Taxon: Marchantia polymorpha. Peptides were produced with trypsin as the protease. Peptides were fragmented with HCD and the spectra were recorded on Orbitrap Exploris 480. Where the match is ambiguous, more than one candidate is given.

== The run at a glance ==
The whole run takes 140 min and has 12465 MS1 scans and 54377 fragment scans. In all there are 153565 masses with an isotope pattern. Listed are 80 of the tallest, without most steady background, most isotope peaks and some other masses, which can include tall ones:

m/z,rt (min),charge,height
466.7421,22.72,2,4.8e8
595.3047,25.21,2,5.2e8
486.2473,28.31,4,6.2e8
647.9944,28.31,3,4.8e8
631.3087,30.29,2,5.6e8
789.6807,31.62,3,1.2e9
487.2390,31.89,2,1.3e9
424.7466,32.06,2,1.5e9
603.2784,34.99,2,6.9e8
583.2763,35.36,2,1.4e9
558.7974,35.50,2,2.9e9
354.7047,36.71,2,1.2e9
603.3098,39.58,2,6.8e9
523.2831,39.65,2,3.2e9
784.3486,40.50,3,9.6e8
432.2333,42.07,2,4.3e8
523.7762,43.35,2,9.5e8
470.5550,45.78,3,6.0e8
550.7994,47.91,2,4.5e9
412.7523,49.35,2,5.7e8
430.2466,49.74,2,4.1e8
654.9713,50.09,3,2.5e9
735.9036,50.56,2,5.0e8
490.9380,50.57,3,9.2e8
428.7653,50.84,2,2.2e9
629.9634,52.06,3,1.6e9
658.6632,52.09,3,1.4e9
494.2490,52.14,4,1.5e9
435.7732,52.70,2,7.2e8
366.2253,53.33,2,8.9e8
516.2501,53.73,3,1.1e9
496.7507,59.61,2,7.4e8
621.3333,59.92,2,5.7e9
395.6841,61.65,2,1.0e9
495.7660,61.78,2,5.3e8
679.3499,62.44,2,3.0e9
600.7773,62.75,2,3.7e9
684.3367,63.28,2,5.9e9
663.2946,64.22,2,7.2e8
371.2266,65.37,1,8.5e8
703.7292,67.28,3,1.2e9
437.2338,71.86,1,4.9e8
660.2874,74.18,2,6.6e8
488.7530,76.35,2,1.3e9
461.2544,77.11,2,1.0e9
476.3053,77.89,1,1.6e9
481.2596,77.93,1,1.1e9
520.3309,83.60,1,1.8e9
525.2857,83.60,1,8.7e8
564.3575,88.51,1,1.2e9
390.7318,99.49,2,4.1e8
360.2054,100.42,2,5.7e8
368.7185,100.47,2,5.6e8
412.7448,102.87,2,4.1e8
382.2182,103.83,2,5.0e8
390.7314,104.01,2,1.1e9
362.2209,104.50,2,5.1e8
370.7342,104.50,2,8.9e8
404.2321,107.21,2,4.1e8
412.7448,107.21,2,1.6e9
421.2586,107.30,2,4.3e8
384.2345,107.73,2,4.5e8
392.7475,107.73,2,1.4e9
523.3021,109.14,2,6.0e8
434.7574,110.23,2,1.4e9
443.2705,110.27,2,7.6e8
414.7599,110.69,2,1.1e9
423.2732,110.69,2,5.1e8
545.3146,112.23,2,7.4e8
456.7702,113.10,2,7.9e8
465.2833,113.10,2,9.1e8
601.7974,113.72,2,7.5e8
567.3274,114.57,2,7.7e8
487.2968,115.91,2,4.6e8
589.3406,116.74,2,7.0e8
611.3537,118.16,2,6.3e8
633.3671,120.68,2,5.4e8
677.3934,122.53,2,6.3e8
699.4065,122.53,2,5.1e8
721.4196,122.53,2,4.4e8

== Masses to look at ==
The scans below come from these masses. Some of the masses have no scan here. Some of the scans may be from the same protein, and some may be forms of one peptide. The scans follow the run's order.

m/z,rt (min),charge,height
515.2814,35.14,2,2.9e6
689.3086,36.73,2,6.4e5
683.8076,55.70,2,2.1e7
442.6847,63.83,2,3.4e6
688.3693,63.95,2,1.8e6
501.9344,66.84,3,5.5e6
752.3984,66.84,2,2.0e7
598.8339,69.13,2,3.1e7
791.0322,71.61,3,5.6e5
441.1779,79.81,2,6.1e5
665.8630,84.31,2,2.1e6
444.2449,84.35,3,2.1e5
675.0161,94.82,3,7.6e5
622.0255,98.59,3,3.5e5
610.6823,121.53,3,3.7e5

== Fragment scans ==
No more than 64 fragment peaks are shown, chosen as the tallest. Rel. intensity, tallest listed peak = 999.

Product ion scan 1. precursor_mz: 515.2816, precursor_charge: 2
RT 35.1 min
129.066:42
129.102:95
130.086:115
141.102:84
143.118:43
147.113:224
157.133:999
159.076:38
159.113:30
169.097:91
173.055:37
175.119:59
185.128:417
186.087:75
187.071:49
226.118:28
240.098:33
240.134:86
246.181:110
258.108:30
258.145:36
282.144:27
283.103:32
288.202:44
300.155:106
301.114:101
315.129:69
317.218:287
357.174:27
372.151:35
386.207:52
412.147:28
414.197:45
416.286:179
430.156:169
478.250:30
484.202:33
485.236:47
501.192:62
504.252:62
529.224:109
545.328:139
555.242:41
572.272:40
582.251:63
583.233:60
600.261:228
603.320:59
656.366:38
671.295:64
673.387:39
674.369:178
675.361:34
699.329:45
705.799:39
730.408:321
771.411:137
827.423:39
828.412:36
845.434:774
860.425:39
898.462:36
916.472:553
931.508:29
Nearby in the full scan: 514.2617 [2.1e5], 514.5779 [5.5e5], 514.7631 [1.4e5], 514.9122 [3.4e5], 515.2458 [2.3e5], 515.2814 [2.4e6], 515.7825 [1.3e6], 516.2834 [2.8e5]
Peak annotations: {"y1": 147.113, "y2": 246.181, "y3": 317.218, "y4": 416.286, "y5": 545.328, "y6": 673.387, "y7": 730.408, "y8": 845.434, "y9": 916.472, "b2": 185.128, "b3": 300.155, "b4": 357.174, "b5": 485.236, "y1-H2O": 129.102, "y1-NH3": 130.086, "y6-NH3": 656.366, "y8-H2O": 827.423, "y8-NH3": 828.412, "y9-H2O": 898.462, "b3-H2O": 282.144, "a2": 157.133, "int AD-CO": 159.076, "int DG": 173.055, "int GQ": 186.087, "int AD": 187.071, "int QE-H2O": 240.098, "int QE": 258.108, "int DGQ": 301.114, "int GQE": 315.129, "int ADGQ": 372.151, "int GQEV": 414.197, "int DGQE": 430.156}
Top hit: LADGQEVAVK
Confidence: very high
Protein: a variant or close relative of non-specific serine/threonine protein kinase (Mp_4g18390, A0AAF6BB89)

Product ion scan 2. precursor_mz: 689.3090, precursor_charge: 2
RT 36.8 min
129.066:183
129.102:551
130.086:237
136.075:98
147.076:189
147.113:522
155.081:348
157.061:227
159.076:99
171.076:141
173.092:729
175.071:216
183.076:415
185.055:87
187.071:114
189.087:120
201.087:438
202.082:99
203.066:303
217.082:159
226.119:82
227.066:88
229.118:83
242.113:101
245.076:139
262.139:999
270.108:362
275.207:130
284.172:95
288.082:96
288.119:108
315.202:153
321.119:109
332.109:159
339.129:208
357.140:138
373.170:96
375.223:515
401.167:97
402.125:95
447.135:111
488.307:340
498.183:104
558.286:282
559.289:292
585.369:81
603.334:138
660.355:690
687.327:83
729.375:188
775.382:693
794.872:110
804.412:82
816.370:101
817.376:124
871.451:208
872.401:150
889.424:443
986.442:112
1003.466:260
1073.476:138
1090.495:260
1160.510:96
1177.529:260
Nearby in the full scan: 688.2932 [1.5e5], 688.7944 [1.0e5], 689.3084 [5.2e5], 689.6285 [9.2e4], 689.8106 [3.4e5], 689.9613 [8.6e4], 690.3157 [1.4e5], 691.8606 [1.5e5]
Peak annotations: {"y1": 147.113, "y2": 262.139, "y3": 375.223, "y4": 488.307, "y5": 603.334, "y6": 660.355, "y7": 775.382, "y8": 889.424, "y9": 1003.466, "y10": 1090.495, "y11": 1177.529, "b2": 201.087, "b3": 288.119, "y1-H2O": 129.102, "y1-NH3": 130.086, "y8-NH3": 872.401, "y9-NH3": 986.442, "y10-NH3": 1073.476, "y11-NH3": 1160.510, "b2-H2O": 183.076, "b3-H2O": 270.108, "b4-H2O": 357.140, "a2": 173.092, "int SS-CO": 147.076, "int SS-H2O": 157.061, "int AS": 159.076, "int SS": 175.071, "int SN": 202.082, "int DI": 229.118, "int N(deam)GD": 288.082, "int N(deam)GDI": 401.167, "int NN(deam)GD": 402.125}
Top hit: EASSNNN(deam)GDIIDK
Confidence: very high
Protein: RanBD1 domain-containing protein (AXG93_2175s1310, A0A176W639)

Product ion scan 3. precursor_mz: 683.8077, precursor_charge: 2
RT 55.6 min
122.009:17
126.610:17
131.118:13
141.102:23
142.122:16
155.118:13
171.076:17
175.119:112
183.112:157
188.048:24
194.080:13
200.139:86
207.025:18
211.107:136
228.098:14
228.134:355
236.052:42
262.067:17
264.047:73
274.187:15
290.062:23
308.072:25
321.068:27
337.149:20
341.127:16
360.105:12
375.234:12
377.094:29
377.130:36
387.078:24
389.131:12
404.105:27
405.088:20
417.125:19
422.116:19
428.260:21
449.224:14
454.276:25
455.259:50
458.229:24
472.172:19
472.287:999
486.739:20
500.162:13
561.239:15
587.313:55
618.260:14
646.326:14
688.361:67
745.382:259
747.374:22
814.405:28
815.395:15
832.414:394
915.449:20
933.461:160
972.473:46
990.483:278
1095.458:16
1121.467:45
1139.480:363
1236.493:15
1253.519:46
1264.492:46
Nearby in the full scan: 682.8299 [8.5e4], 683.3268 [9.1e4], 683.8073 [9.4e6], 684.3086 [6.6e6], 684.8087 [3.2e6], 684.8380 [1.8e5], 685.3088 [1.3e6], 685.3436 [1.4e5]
Peak annotations: {"y1": 175.119, "y2": 274.187, "y3": 375.234, "y4": 472.287, "y5": 587.313, "y6": 688.361, "y7": 745.382, "y8": 832.414, "y9": 933.461, "y10": 990.483, "y11": 1139.480, "y12": 1253.519, "b2": 228.134, "b3": 377.130, "y4-H2O": 454.276, "y4-NH3": 455.259, "y8-H2O": 814.405, "y8-NH3": 815.395, "y9-H2O": 915.449, "y9-H2O²⁺": 458.229, "y10-H2O": 972.473, "y10-H2O²⁺": 486.739, "y11-H2O": 1121.467, "y11-H2O²⁺": 561.239, "y12-NH3": 1236.493, "y12-H2O²⁺": 618.260, "b2-NH3": 211.107, "b3-NH3": 360.105, "b4-NH3": 417.125, "a2": 200.139, "int C(mmts)G": 207.025, "int NC(mmts)-CO": 236.052, "int NC(mmts)": 264.047, "int C(mmts)GT-H2O": 290.062, "int C(mmts)GT": 308.072, "int NC(mmts)G": 321.068, "int NC(mmts)GT": 422.116}
Top hit: LNC(mmts)GTSGTDPTVR
Confidence: very high
Protein: non-specific serine/threonine protein kinase (Mp_4g18390, A0AAF6BB89)

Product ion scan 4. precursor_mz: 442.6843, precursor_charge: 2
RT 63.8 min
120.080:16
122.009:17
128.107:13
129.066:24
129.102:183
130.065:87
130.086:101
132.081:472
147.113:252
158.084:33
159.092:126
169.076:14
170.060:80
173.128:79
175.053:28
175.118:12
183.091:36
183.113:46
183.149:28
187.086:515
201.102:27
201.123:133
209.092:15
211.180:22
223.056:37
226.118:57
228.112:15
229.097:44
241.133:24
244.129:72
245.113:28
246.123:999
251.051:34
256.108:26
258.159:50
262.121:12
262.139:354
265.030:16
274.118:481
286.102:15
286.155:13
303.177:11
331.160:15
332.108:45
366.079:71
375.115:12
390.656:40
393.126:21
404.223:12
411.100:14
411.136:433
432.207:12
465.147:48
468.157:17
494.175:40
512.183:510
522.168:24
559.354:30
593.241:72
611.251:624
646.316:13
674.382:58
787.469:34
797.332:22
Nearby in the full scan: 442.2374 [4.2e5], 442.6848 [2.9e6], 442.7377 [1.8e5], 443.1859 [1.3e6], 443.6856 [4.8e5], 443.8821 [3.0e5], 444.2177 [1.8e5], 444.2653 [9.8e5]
Peak annotations: {"y1": 147.113, "y2": 262.139, "y3": 411.136, "y4": 512.183, "y5": 611.251, "y6": 797.332, "b2": 274.118, "y1-H2O": 129.102, "y1-NH3": 130.086, "y2-H2O": 244.129, "y2-NH3": 245.113, "y3-H2O": 393.126, "y4-H2O": 494.175, "y5-H2O": 593.241, "y6-NH3²⁺": 390.656, "b2-H2O": 256.108, "a2": 246.123, "int VT-CO": 173.128, "int VT-H2O": 183.113, "int VT": 201.123, "int TC(mmts)-CO": 223.056, "int TC(mmts)": 251.051, "int WV-CO": 258.159, "int C(mmts)D": 265.030, "int WV": 286.155, "int TC(mmts)D": 366.079, "int VTC(mmts)D": 465.147, "imm. W": 159.092}
Top hit: SWVTC(mmts)DK
Confidence: very high
Protein: non-specific serine/threonine protein kinase (Mp_4g18390, A0AAF6BB89)

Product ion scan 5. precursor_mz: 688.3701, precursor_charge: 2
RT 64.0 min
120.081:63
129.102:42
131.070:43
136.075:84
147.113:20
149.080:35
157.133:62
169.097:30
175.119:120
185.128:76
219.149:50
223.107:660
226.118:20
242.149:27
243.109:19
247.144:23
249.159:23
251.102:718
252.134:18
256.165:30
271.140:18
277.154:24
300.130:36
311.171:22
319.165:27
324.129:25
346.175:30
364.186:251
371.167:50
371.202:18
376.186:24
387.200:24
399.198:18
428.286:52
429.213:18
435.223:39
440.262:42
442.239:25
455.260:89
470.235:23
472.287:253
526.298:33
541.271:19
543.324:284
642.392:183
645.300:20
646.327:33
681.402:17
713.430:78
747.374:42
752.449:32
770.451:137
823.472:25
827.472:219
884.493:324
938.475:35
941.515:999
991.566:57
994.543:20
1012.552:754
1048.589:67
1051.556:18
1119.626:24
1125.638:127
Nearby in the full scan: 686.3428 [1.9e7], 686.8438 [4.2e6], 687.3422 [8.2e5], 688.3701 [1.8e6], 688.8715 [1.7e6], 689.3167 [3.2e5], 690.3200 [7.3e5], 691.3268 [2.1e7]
Peak annotations: {"y1": 175.119, "y4": 472.287, "y5": 543.324, "y6": 642.392, "y7": 713.430, "y8": 770.451, "y9": 827.472, "y10": 884.493, "y11": 941.515, "y12": 1012.552, "y13": 1125.638, "b2": 251.102, "b3": 364.186, "b4": 435.223, "y4-NH3": 455.260, "y5-NH3": 526.298, "y12-H2O": 994.543, "b3-H2O": 346.175, "b8-H2O": 645.300, "a2": 223.107, "int LA-CO": 157.133, "int AP": 169.097, "int LA": 185.128, "int LAG": 242.149, "int AGGG": 243.109, "int YL-CO": 249.159, "int YL": 277.154, "imm. Y": 136.075}
Top hit: SYLAGGGGAVAPSIR
Confidence: very high
Protein: non-specific serine/threonine protein kinase (Mp_4g18390, A0AAF6BB89)

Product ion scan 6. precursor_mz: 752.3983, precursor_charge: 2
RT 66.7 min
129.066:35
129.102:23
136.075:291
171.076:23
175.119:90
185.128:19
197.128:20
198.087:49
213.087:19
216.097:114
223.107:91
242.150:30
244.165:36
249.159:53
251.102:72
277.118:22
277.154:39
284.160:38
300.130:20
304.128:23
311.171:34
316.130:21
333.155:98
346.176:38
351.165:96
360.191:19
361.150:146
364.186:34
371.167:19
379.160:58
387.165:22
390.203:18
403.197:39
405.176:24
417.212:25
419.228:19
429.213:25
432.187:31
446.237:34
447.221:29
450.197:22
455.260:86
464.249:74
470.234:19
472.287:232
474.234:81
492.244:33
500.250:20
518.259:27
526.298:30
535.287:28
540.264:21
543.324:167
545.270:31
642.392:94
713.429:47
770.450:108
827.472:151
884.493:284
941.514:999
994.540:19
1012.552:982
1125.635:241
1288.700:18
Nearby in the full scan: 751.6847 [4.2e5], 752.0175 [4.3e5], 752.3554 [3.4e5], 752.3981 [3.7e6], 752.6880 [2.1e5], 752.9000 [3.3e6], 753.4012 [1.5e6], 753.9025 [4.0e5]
Relative to scan 5, this peptide measures about 128.06 Da heavier. Recurring here: that scan's y6, y7, y8, y9, y10, y11, y12 and y13. Moved by the same mass: that scan's b2 to 379.160 (b4 here), b3 to 492.244 (b5 here).
Peak annotations: {"y1": 175.119, "y4": 472.287, "y5": 543.324, "y6": 642.392, "y7": 713.429, "y8": 770.450, "y9": 827.472, "y10": 884.493, "y11": 941.514, "y12": 1012.552, "y13": 1125.635, "y14": 1288.700, "b2": 129.066, "b3": 216.097, "b4": 379.160, "b5": 492.244, "y4-NH3": 455.260, "y5-NH3": 526.298, "y12-H2O": 994.540, "b3-H2O": 198.087, "b4-H2O": 361.150, "b5-H2O": 474.234, "b6-H2O": 545.270, "a4": 351.165, "a5": 464.249, "int LA": 185.128, "int SY-CO": 223.107, "int LAG": 242.150, "int YL-CO": 249.159, "int SY": 251.102, "int YL": 277.154, "int SYL-H2O": 346.176, "int SYL": 364.186, "imm. Y": 136.075}
Top hit: GASYLAGGGGAVAPSIR
Confidence: very high
Protein: non-specific serine/threonine protein kinase (Mp_4g18390, A0AAF6BB89)

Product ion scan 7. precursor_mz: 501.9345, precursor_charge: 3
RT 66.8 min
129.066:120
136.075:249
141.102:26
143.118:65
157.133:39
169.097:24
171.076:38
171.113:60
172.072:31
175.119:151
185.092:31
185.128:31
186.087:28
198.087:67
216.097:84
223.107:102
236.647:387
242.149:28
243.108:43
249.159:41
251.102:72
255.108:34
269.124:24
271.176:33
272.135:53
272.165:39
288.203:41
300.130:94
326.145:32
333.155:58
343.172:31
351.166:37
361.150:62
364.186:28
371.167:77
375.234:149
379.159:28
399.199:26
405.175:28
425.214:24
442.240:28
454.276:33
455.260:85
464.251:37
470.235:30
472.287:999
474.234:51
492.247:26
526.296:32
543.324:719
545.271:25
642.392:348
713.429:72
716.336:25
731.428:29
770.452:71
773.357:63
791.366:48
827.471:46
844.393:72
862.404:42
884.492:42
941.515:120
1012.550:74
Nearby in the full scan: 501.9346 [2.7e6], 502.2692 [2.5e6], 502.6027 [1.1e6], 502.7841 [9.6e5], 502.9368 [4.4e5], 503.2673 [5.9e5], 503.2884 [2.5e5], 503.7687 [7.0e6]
The same neutral mass as scan 6, in a different charge state and at about the same time. Recurring here: scan 6's y5, y6, y7, y8, y9, y10, y11 and y12.
Peak annotations: {"y1": 175.119, "y2": 288.203, "y3": 375.234, "y4": 472.287, "y4²⁺": 236.647, "y5": 543.324, "y5²⁺": 272.165, "y6": 642.392, "y7": 713.429, "y8": 770.452, "y9": 827.471, "y10": 884.492, "y11": 941.515, "y12": 1012.550, "b2": 129.066, "b3": 216.097, "b4": 379.159, "b5": 492.247, "b10": 791.366, "b11": 862.404, "y2-NH3": 271.176, "y4-H2O": 454.276, "y4-NH3": 455.260, "y5-NH3": 526.296, "b3-H2O": 198.087, "b4-H2O": 361.150, "b5-H2O": 474.234, "b6-H2O": 545.271, "b9-H2O": 716.336, "b10-H2O": 773.357, "b11-H2O": 844.393, "a4": 351.166, "a5": 464.251, "int AP-CO": 141.102, "int AV-CO": 143.118, "int LA-CO": 157.133, "int AP": 169.097, "int AV": 171.113, "int GGG": 172.072, "int PS": 185.092, "int LA": 185.128, "int AGG": 186.087, "int SY-CO": 223.107, "int LAG": 242.149, "int AGGG": 243.108, "int SY": 251.102, "int SYL": 364.186, "imm. Y": 136.075}
Top hit: GASYLAGGGGAVAPSIR
Confidence: very high
Protein: non-specific serine/threonine protein kinase (Mp_4g18390, A0AAF6BB89)

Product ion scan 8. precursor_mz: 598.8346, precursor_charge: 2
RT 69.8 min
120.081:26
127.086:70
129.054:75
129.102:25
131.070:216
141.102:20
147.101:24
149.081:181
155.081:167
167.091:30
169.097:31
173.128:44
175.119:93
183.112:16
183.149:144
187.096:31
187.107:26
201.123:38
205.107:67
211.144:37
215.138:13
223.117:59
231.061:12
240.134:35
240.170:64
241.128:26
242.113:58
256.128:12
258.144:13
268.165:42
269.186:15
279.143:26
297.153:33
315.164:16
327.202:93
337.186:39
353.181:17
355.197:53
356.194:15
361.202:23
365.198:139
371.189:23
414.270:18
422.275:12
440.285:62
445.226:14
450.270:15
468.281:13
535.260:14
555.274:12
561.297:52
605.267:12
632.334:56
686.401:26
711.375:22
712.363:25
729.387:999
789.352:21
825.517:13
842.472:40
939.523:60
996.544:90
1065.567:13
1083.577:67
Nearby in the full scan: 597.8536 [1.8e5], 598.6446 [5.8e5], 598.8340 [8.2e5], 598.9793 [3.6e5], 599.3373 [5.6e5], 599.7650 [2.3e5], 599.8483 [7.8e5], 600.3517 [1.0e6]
Peak annotations: {"y1": 175.119, "y5": 561.297, "y6": 632.334, "y7": 729.387, "y7²⁺": 365.198, "y8": 842.472, "y9": 939.523, "y10": 996.544, "y11": 1083.577, "b2": 201.123, "b3": 258.144, "b4": 355.197, "b5": 468.281, "y7-H2O": 711.375, "y7-NH3": 712.363, "y7-H2O²⁺": 356.194, "y11-H2O": 1065.567, "b2-H2O": 183.112, "b3-H2O": 240.134, "b4-H2O": 337.186, "b5-H2O": 450.270, "a2": 173.128, "a4": 327.202, "a5": 440.285, "int GP-CO": 127.086, "int PA-CO": 141.102, "int GP": 155.081, "int PA": 169.097, "int PI-CO": 183.149, "int PI": 211.144, "int SGP": 242.113, "int PAS": 256.128, "int GPI": 268.165, "int PASLAD": 555.274}
Top hit: LSGPIPASLADR
Confidence: very high
Protein: non-specific serine/threonine protein kinase (Mp_4g18390, A0AAF6BB89)

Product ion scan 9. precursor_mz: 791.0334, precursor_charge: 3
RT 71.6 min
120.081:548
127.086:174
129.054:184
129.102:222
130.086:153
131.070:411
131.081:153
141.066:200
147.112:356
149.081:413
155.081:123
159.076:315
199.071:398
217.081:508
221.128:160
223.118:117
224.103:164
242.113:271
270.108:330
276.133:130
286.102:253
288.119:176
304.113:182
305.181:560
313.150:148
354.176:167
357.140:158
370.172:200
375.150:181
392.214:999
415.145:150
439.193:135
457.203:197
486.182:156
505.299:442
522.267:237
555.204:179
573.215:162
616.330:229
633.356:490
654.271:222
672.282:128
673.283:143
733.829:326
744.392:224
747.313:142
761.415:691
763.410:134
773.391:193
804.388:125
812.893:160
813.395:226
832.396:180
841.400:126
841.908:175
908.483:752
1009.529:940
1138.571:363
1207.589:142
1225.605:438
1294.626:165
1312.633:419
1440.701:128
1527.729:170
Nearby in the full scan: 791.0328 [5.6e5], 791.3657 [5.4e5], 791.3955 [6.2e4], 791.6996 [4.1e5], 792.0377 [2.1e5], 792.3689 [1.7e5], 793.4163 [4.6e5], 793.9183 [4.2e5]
Peak annotations: {"y1": 147.112, "y3": 305.181, "y4": 392.214, "y5": 505.299, "y6": 633.356, "y7": 761.415, "y8": 908.483, "y9": 1009.529, "y10": 1138.571, "y11": 1225.605, "y12": 1312.633, "y14": 1440.701, "y15": 1527.729, "y16²⁺": 812.893, "y17²⁺": 841.400, "b2": 159.076, "b3": 288.119, "b4": 375.150, "b8": 747.313, "y1-H2O": 129.102, "y1-NH3": 130.086, "y6-NH3": 616.330, "y7-NH3": 744.392, "y11-H2O": 1207.589, "y12-H2O": 1294.626, "y16-NH3²⁺": 804.388, "y17-H2O²⁺": 832.396, "b2-H2O": 141.066, "b3-H2O": 270.108, "b4-H2O": 357.140, "b5-H2O": 486.182, "b6-H2O": 573.215, "b7-H2O": 672.282, "a2": 131.081, "int GP-CO": 127.086, "int GP": 155.081, "int SE-H2O": 199.071, "int SE": 217.081, "int GPS-H2O": 224.103, "int GPS": 242.113, "int FQ": 276.133, "int SES-H2O": 286.102, "int SES": 304.113, "int PSGA": 313.150, "imm. F": 120.081, "y16²⁺ 13C": 813.395, "y17²⁺ 13C": 841.908}
Top hit: ASESESVGPSGASSETFQQLSGTK
Confidence: very high
Protein: RanBD1 domain-containing protein (AXG93_2175s1310, A0A176W639)

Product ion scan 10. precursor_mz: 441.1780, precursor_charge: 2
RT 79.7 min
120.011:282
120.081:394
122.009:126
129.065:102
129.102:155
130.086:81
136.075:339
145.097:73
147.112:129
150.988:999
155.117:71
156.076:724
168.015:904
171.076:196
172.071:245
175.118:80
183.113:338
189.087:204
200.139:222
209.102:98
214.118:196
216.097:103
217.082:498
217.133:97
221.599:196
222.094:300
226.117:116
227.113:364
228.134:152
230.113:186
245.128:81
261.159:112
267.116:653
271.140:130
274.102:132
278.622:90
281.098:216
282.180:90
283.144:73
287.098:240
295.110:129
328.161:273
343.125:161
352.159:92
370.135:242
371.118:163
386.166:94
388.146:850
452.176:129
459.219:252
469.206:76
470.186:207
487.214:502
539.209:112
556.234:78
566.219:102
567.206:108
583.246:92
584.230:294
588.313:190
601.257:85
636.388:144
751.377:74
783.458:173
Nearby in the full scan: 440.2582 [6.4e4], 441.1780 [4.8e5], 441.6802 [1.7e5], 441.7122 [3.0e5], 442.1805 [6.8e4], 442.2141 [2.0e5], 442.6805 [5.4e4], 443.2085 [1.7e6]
Peak annotations: {"y1": 168.015, "y2": 281.098, "b2": 217.082, "b3": 274.102, "b4": 388.146, "b5": 487.214, "b6": 601.257, "b4-H2O": 370.135, "b4-NH3": 371.118, "b5-H2O": 469.206, "b5-NH3": 470.186, "b6-H2O": 583.246, "b6-NH3": 584.230, "a2": 189.087, "a5": 459.219, "int GNV": 271.140, "int DGN": 287.098, "int NVN": 328.161, "int DGNV": 386.166}
Top hit: TDGNVNLC(mmts)
Confidence: very high
Protein: non-specific serine/threonine protein kinase (Mp_4g18390, A0AAF6BB89)

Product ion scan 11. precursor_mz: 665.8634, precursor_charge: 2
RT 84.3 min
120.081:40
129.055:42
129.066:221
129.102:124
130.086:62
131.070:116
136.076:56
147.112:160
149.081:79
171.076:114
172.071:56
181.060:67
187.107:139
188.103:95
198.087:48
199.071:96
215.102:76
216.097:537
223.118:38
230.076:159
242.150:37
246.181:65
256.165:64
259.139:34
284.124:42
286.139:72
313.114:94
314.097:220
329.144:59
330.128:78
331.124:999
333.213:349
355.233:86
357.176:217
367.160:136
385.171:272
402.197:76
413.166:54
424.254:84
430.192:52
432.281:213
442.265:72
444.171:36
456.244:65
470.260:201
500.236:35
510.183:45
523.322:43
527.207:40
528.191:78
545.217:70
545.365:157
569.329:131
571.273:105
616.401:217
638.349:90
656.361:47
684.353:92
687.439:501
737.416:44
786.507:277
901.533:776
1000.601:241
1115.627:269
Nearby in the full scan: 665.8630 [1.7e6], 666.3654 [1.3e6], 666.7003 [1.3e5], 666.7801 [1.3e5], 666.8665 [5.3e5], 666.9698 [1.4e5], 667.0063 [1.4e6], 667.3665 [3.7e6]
Peak annotations: {"y1": 147.112, "y2": 246.181, "y3": 333.213, "y4": 432.281, "y5": 545.365, "y6": 616.401, "y7": 687.439, "y8": 786.507, "y9": 901.533, "y10": 1000.601, "y11": 1115.627, "b2": 216.097, "b3": 331.124, "b4": 430.192, "b5": 545.217, "y1-H2O": 129.102, "y1-NH3": 130.086, "y9-H2O²⁺": 442.265, "b2-H2O": 198.087, "b2-NH3": 199.071, "b3-H2O": 313.114, "b3-NH3": 314.097, "b4-NH3": 413.166, "b5-H2O": 527.207, "b5-NH3": 528.191, "a2": 188.103, "a4": 402.197, "int VS": 187.107, "int DV": 215.102, "int ND": 230.076, "int VAA": 242.150, "int AAL": 256.165, "int DVA": 286.139, "int NDV": 329.144, "int DVD": 330.128, "int VAAL": 355.233, "int DVAA": 357.176, "int NDVD": 444.171}
Top hit: TNDVDVAALVSVK
Confidence: very high
Protein: non-specific serine/threonine protein kinase (Mp_4g18390, A0AAF6BB89)

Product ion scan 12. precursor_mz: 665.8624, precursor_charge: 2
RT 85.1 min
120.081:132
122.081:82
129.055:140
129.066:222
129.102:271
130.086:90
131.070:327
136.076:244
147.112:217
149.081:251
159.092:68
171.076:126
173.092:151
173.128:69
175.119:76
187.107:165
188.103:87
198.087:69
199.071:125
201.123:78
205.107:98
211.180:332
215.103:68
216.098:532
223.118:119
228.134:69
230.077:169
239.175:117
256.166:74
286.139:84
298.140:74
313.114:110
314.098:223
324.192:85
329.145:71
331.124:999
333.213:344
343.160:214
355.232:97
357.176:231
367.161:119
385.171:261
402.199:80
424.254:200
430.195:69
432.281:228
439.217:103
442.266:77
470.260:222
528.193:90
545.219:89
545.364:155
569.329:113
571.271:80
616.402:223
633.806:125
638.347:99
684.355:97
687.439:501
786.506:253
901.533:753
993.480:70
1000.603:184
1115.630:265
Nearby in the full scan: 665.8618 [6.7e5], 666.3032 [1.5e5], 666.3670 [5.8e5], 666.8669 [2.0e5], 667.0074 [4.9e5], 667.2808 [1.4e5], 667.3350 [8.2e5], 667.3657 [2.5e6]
The same precursor as scan 11. Recurring here: that scan's y4, y5, y6, y7, y8, y9, y10 and y11.
Peak annotations: {"y1": 147.112, "y3": 333.213, "y4": 432.281, "y5": 545.364, "y6": 616.402, "y7": 687.439, "y8": 786.506, "y9": 901.533, "y10": 1000.603, "y11": 1115.630, "b2": 216.098, "b3": 331.124, "b4": 430.195, "b5": 545.219, "y1-H2O": 129.102, "y1-NH3": 130.086, "y9-H2O²⁺": 442.266, "b2-H2O": 198.087, "b2-NH3": 199.071, "b3-H2O": 313.114, "b3-NH3": 314.098, "b5-NH3": 528.193, "a2": 188.103, "a4": 402.199, "int VS": 187.107, "int DV": 215.103, "int ND": 230.077, "int AAL": 256.166, "int DVA": 286.139, "int NDV": 329.145, "int VAAL": 355.232, "int DVAA": 357.176}
Top hit: TNDVDVAALVSVK
Confidence: very high
Protein: non-specific serine/threonine protein kinase (Mp_4g18390, A0AAF6BB89)

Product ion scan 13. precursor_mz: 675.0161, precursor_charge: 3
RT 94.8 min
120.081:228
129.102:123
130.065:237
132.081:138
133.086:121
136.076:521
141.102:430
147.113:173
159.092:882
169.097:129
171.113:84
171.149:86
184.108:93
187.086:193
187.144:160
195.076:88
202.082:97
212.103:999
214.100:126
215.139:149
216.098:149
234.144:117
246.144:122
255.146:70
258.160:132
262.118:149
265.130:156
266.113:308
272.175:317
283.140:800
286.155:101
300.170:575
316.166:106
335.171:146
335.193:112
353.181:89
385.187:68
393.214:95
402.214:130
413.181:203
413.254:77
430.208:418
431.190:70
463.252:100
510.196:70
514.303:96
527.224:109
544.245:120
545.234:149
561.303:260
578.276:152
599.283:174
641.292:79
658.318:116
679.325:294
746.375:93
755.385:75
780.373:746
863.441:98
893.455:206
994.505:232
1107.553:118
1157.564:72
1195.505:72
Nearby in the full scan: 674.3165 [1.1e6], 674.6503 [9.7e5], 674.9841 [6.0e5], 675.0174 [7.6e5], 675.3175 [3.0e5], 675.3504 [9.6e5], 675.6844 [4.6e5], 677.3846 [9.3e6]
Peak annotations: {"y1": 147.113, "y2": 234.144, "y3": 335.193, "y4": 463.252, "y5": 578.276, "y6": 679.325, "y7": 780.373, "y8": 893.455, "y9": 994.505, "y10": 1157.564, "b2": 300.170, "b3": 413.254, "b4": 514.303, "y1-H2O": 129.102, "y14-H2O²⁺": 746.375, "a2": 272.175, "int TPGP": 353.181, "imm. Y": 136.076}
Top hit: LWITPGPTYTITTDQTSK
Confidence: very high
Protein: non-specific serine/threonine protein kinase (Mp_4g18390, A0AAF6BB89)

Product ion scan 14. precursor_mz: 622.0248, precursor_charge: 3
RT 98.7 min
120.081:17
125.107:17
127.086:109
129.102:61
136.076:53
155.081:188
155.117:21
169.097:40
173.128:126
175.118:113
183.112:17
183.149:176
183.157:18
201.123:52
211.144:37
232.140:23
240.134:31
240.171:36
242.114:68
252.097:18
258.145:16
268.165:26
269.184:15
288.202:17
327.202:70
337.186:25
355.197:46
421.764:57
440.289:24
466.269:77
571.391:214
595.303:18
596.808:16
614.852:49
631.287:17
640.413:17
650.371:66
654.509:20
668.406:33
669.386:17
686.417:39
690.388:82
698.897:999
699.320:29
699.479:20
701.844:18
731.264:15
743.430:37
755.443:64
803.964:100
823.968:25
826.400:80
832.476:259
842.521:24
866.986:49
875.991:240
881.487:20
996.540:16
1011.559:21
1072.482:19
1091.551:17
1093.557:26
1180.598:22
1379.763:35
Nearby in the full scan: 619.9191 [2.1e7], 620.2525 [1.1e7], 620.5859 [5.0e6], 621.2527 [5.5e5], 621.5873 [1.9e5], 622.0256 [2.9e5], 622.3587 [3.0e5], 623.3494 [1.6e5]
Against scan 8, the neutral mass is about 667.40 Da heavier. Shared peaks include scan 8's b2, b3, b4 and y1. Moved by the same mass, divided by the ion's charge: scan 8's y7²⁺ to 698.897 (y13²⁺ here).
Peak annotations: {"y1": 175.118, "y2": 288.202, "y5": 571.391, "y6": 686.417, "y7": 842.521, "y7²⁺": 421.764, "y11²⁺": 614.852, "y12²⁺": 650.371, "y13²⁺": 698.897, "y14²⁺": 755.443, "y15²⁺": 803.964, "y16²⁺": 832.476, "y17²⁺": 875.991, "b2": 201.123, "b3": 258.145, "b4": 355.197, "y6-NH3": 669.386, "y9-NH3": 1011.559, "y13-NH3": 1379.763, "y13-NH3²⁺": 690.388, "y16-NH3²⁺": 823.968, "y17-H2O²⁺": 866.986, "b2-H2O": 183.112, "b3-H2O": 240.134, "b4-H2O": 337.186, "a2": 173.128, "a4": 327.202, "int GP-CO": 127.086, "int GP": 155.081, "int PA": 169.097, "int PI-CO": 183.149, "int PI": 211.144, "int SGP": 242.114, "int GPI": 268.165}
Top hit: LSGPIPASLADRN(deam)GLLLR
Confidence: very high
Protein: non-specific serine/threonine protein kinase (Mp_4g18390, A0AAF6BB89)

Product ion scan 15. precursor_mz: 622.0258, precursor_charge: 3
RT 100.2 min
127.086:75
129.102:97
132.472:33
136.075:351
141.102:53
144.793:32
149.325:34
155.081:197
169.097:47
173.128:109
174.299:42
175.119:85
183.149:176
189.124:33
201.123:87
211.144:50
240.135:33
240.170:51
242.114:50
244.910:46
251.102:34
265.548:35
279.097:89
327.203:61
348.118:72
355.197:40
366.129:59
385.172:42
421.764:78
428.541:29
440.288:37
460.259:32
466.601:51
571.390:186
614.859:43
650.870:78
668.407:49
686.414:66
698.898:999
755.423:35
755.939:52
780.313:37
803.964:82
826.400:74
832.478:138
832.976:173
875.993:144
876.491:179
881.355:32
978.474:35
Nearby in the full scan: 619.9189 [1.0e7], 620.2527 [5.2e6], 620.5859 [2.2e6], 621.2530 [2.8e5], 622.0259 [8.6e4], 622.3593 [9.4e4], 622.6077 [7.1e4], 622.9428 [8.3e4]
The same precursor as scan 14, but 2 min later. Recurring here: scan 14's y5, y6, y7²⁺, y11²⁺, y13²⁺, y15²⁺, y16²⁺ and y17²⁺.
Peak annotations: {"y1": 175.119, "y5": 571.390, "y6": 686.414, "y7²⁺": 421.764, "y11²⁺": 614.859, "y13²⁺": 698.898, "y15²⁺": 803.964, "y16²⁺": 832.478, "y17²⁺": 875.993, "b2": 201.123, "b4": 355.197, "b3-H2O": 240.135, "a2": 173.128, "a4": 327.203, "int GP-CO": 127.086, "int PA-CO": 141.102, "int GP": 155.081, "int PA": 169.097, "int PI-CO": 183.149, "int PI": 211.144, "int SGP": 242.114, "y16²⁺ 13C": 832.976, "y17²⁺ 13C": 876.491}
Top hit: LSGPIPASLADRN(deam)GLLLR
Confidence: very high
Protein: non-specific serine/threonine protein kinase (Mp_4g18390, A0AAF6BB89)

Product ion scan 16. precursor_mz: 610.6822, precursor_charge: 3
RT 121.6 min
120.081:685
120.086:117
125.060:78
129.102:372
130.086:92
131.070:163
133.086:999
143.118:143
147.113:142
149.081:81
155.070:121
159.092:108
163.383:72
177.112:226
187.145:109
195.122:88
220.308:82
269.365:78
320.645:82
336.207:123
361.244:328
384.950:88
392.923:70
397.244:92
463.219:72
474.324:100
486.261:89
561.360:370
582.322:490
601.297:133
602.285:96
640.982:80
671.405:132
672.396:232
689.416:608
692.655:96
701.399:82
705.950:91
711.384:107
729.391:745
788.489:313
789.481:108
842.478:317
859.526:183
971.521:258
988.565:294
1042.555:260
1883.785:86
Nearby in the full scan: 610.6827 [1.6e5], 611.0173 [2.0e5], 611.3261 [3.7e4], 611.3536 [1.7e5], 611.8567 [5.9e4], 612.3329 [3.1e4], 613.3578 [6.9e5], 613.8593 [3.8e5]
Peak annotations: {"y1": 147.113, "y3": 361.244, "y4": 474.324, "y5": 561.360, "y6": 689.416, "y7": 788.489, "y8": 859.526, "y9": 988.565, "b5": 582.322, "b6": 729.391, "b7": 842.478, "b8": 971.521, "b8²⁺": 486.261, "b9": 1042.555, "y1-H2O": 129.102, "y1-NH3": 130.086, "y6-H2O": 671.405, "y6-NH3": 672.396, "y6-H2O²⁺": 336.207, "b6-H2O": 711.384, "a6": 701.399, "int PLNEF": 601.297, "imm. F": 120.081}
Top hit: KPLNEFIEAVQSLTLK
Confidence: very high
Protein: Alpha-MPP (AXG93_2931s1140, A0A176VX73)

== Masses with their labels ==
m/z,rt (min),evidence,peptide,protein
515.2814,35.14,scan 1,LADGQEVAVK,a variant or close relative of non-specific serine/threonine protein kinase (A0AAF6BB89)
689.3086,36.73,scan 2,EASSNNN(deam)GDIIDK,RanBD1 domain-containing protein (A0A176W639)
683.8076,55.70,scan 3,LNC(mmts)GTSGTDPTVR,non-specific serine/threonine protein kinase (A0AAF6BB89)
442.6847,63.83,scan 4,SWVTC(mmts)DK,non-specific serine/threonine protein kinase (A0AAF6BB89)
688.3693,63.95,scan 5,SYLAGGGGAVAPSIR,non-specific serine/threonine protein kinase (A0AAF6BB89)
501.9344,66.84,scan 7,GASYLAGGGGAVAPSIR,non-specific serine/threonine protein kinase (A0AAF6BB89)
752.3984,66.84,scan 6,GASYLAGGGGAVAPSIR,non-specific serine/threonine protein kinase (A0AAF6BB89)
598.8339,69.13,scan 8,LSGPIPASLADR,non-specific serine/threonine protein kinase (A0AAF6BB89)
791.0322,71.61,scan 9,ASESESVGPSGASSETFQQLSGTK,RanBD1 domain-containing protein (A0A176W639)
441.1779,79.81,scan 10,TDGNVNLC(mmts),non-specific serine/threonine protein kinase (A0AAF6BB89)
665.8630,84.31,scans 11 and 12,TNDVDVAALVSVK,non-specific serine/threonine protein kinase (A0AAF6BB89)
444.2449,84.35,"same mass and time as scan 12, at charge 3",TNDVDVAALVSVK,non-specific serine/threonine protein kinase (A0AAF6BB89)
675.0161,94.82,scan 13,LWITPGPTYTITTDQTSK,non-specific serine/threonine protein kinase (A0AAF6BB89)
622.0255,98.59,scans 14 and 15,LSGPIPASLADRN(deam)GLLLR,non-specific serine/threonine protein kinase (A0AAF6BB89)
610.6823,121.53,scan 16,KPLNEFIEAVQSLTLK,Alpha-MPP (A0A176VX73)

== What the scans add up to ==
- Scans 1, 3, 4, 5, 6, 7, 8, 10, 11, 12, 13, 14 and 15: 10 peptides of non-specific serine/threonine protein kinase (Mp_4g18390, A0AAF6BB89) or of its close relatives.
- Scans 2 and 9: 2 peptides of RanBD1 domain-containing protein (AXG93_2175s1310, A0A176W639). These scans cover residues 192-204 and 212-235 of its 526 residues.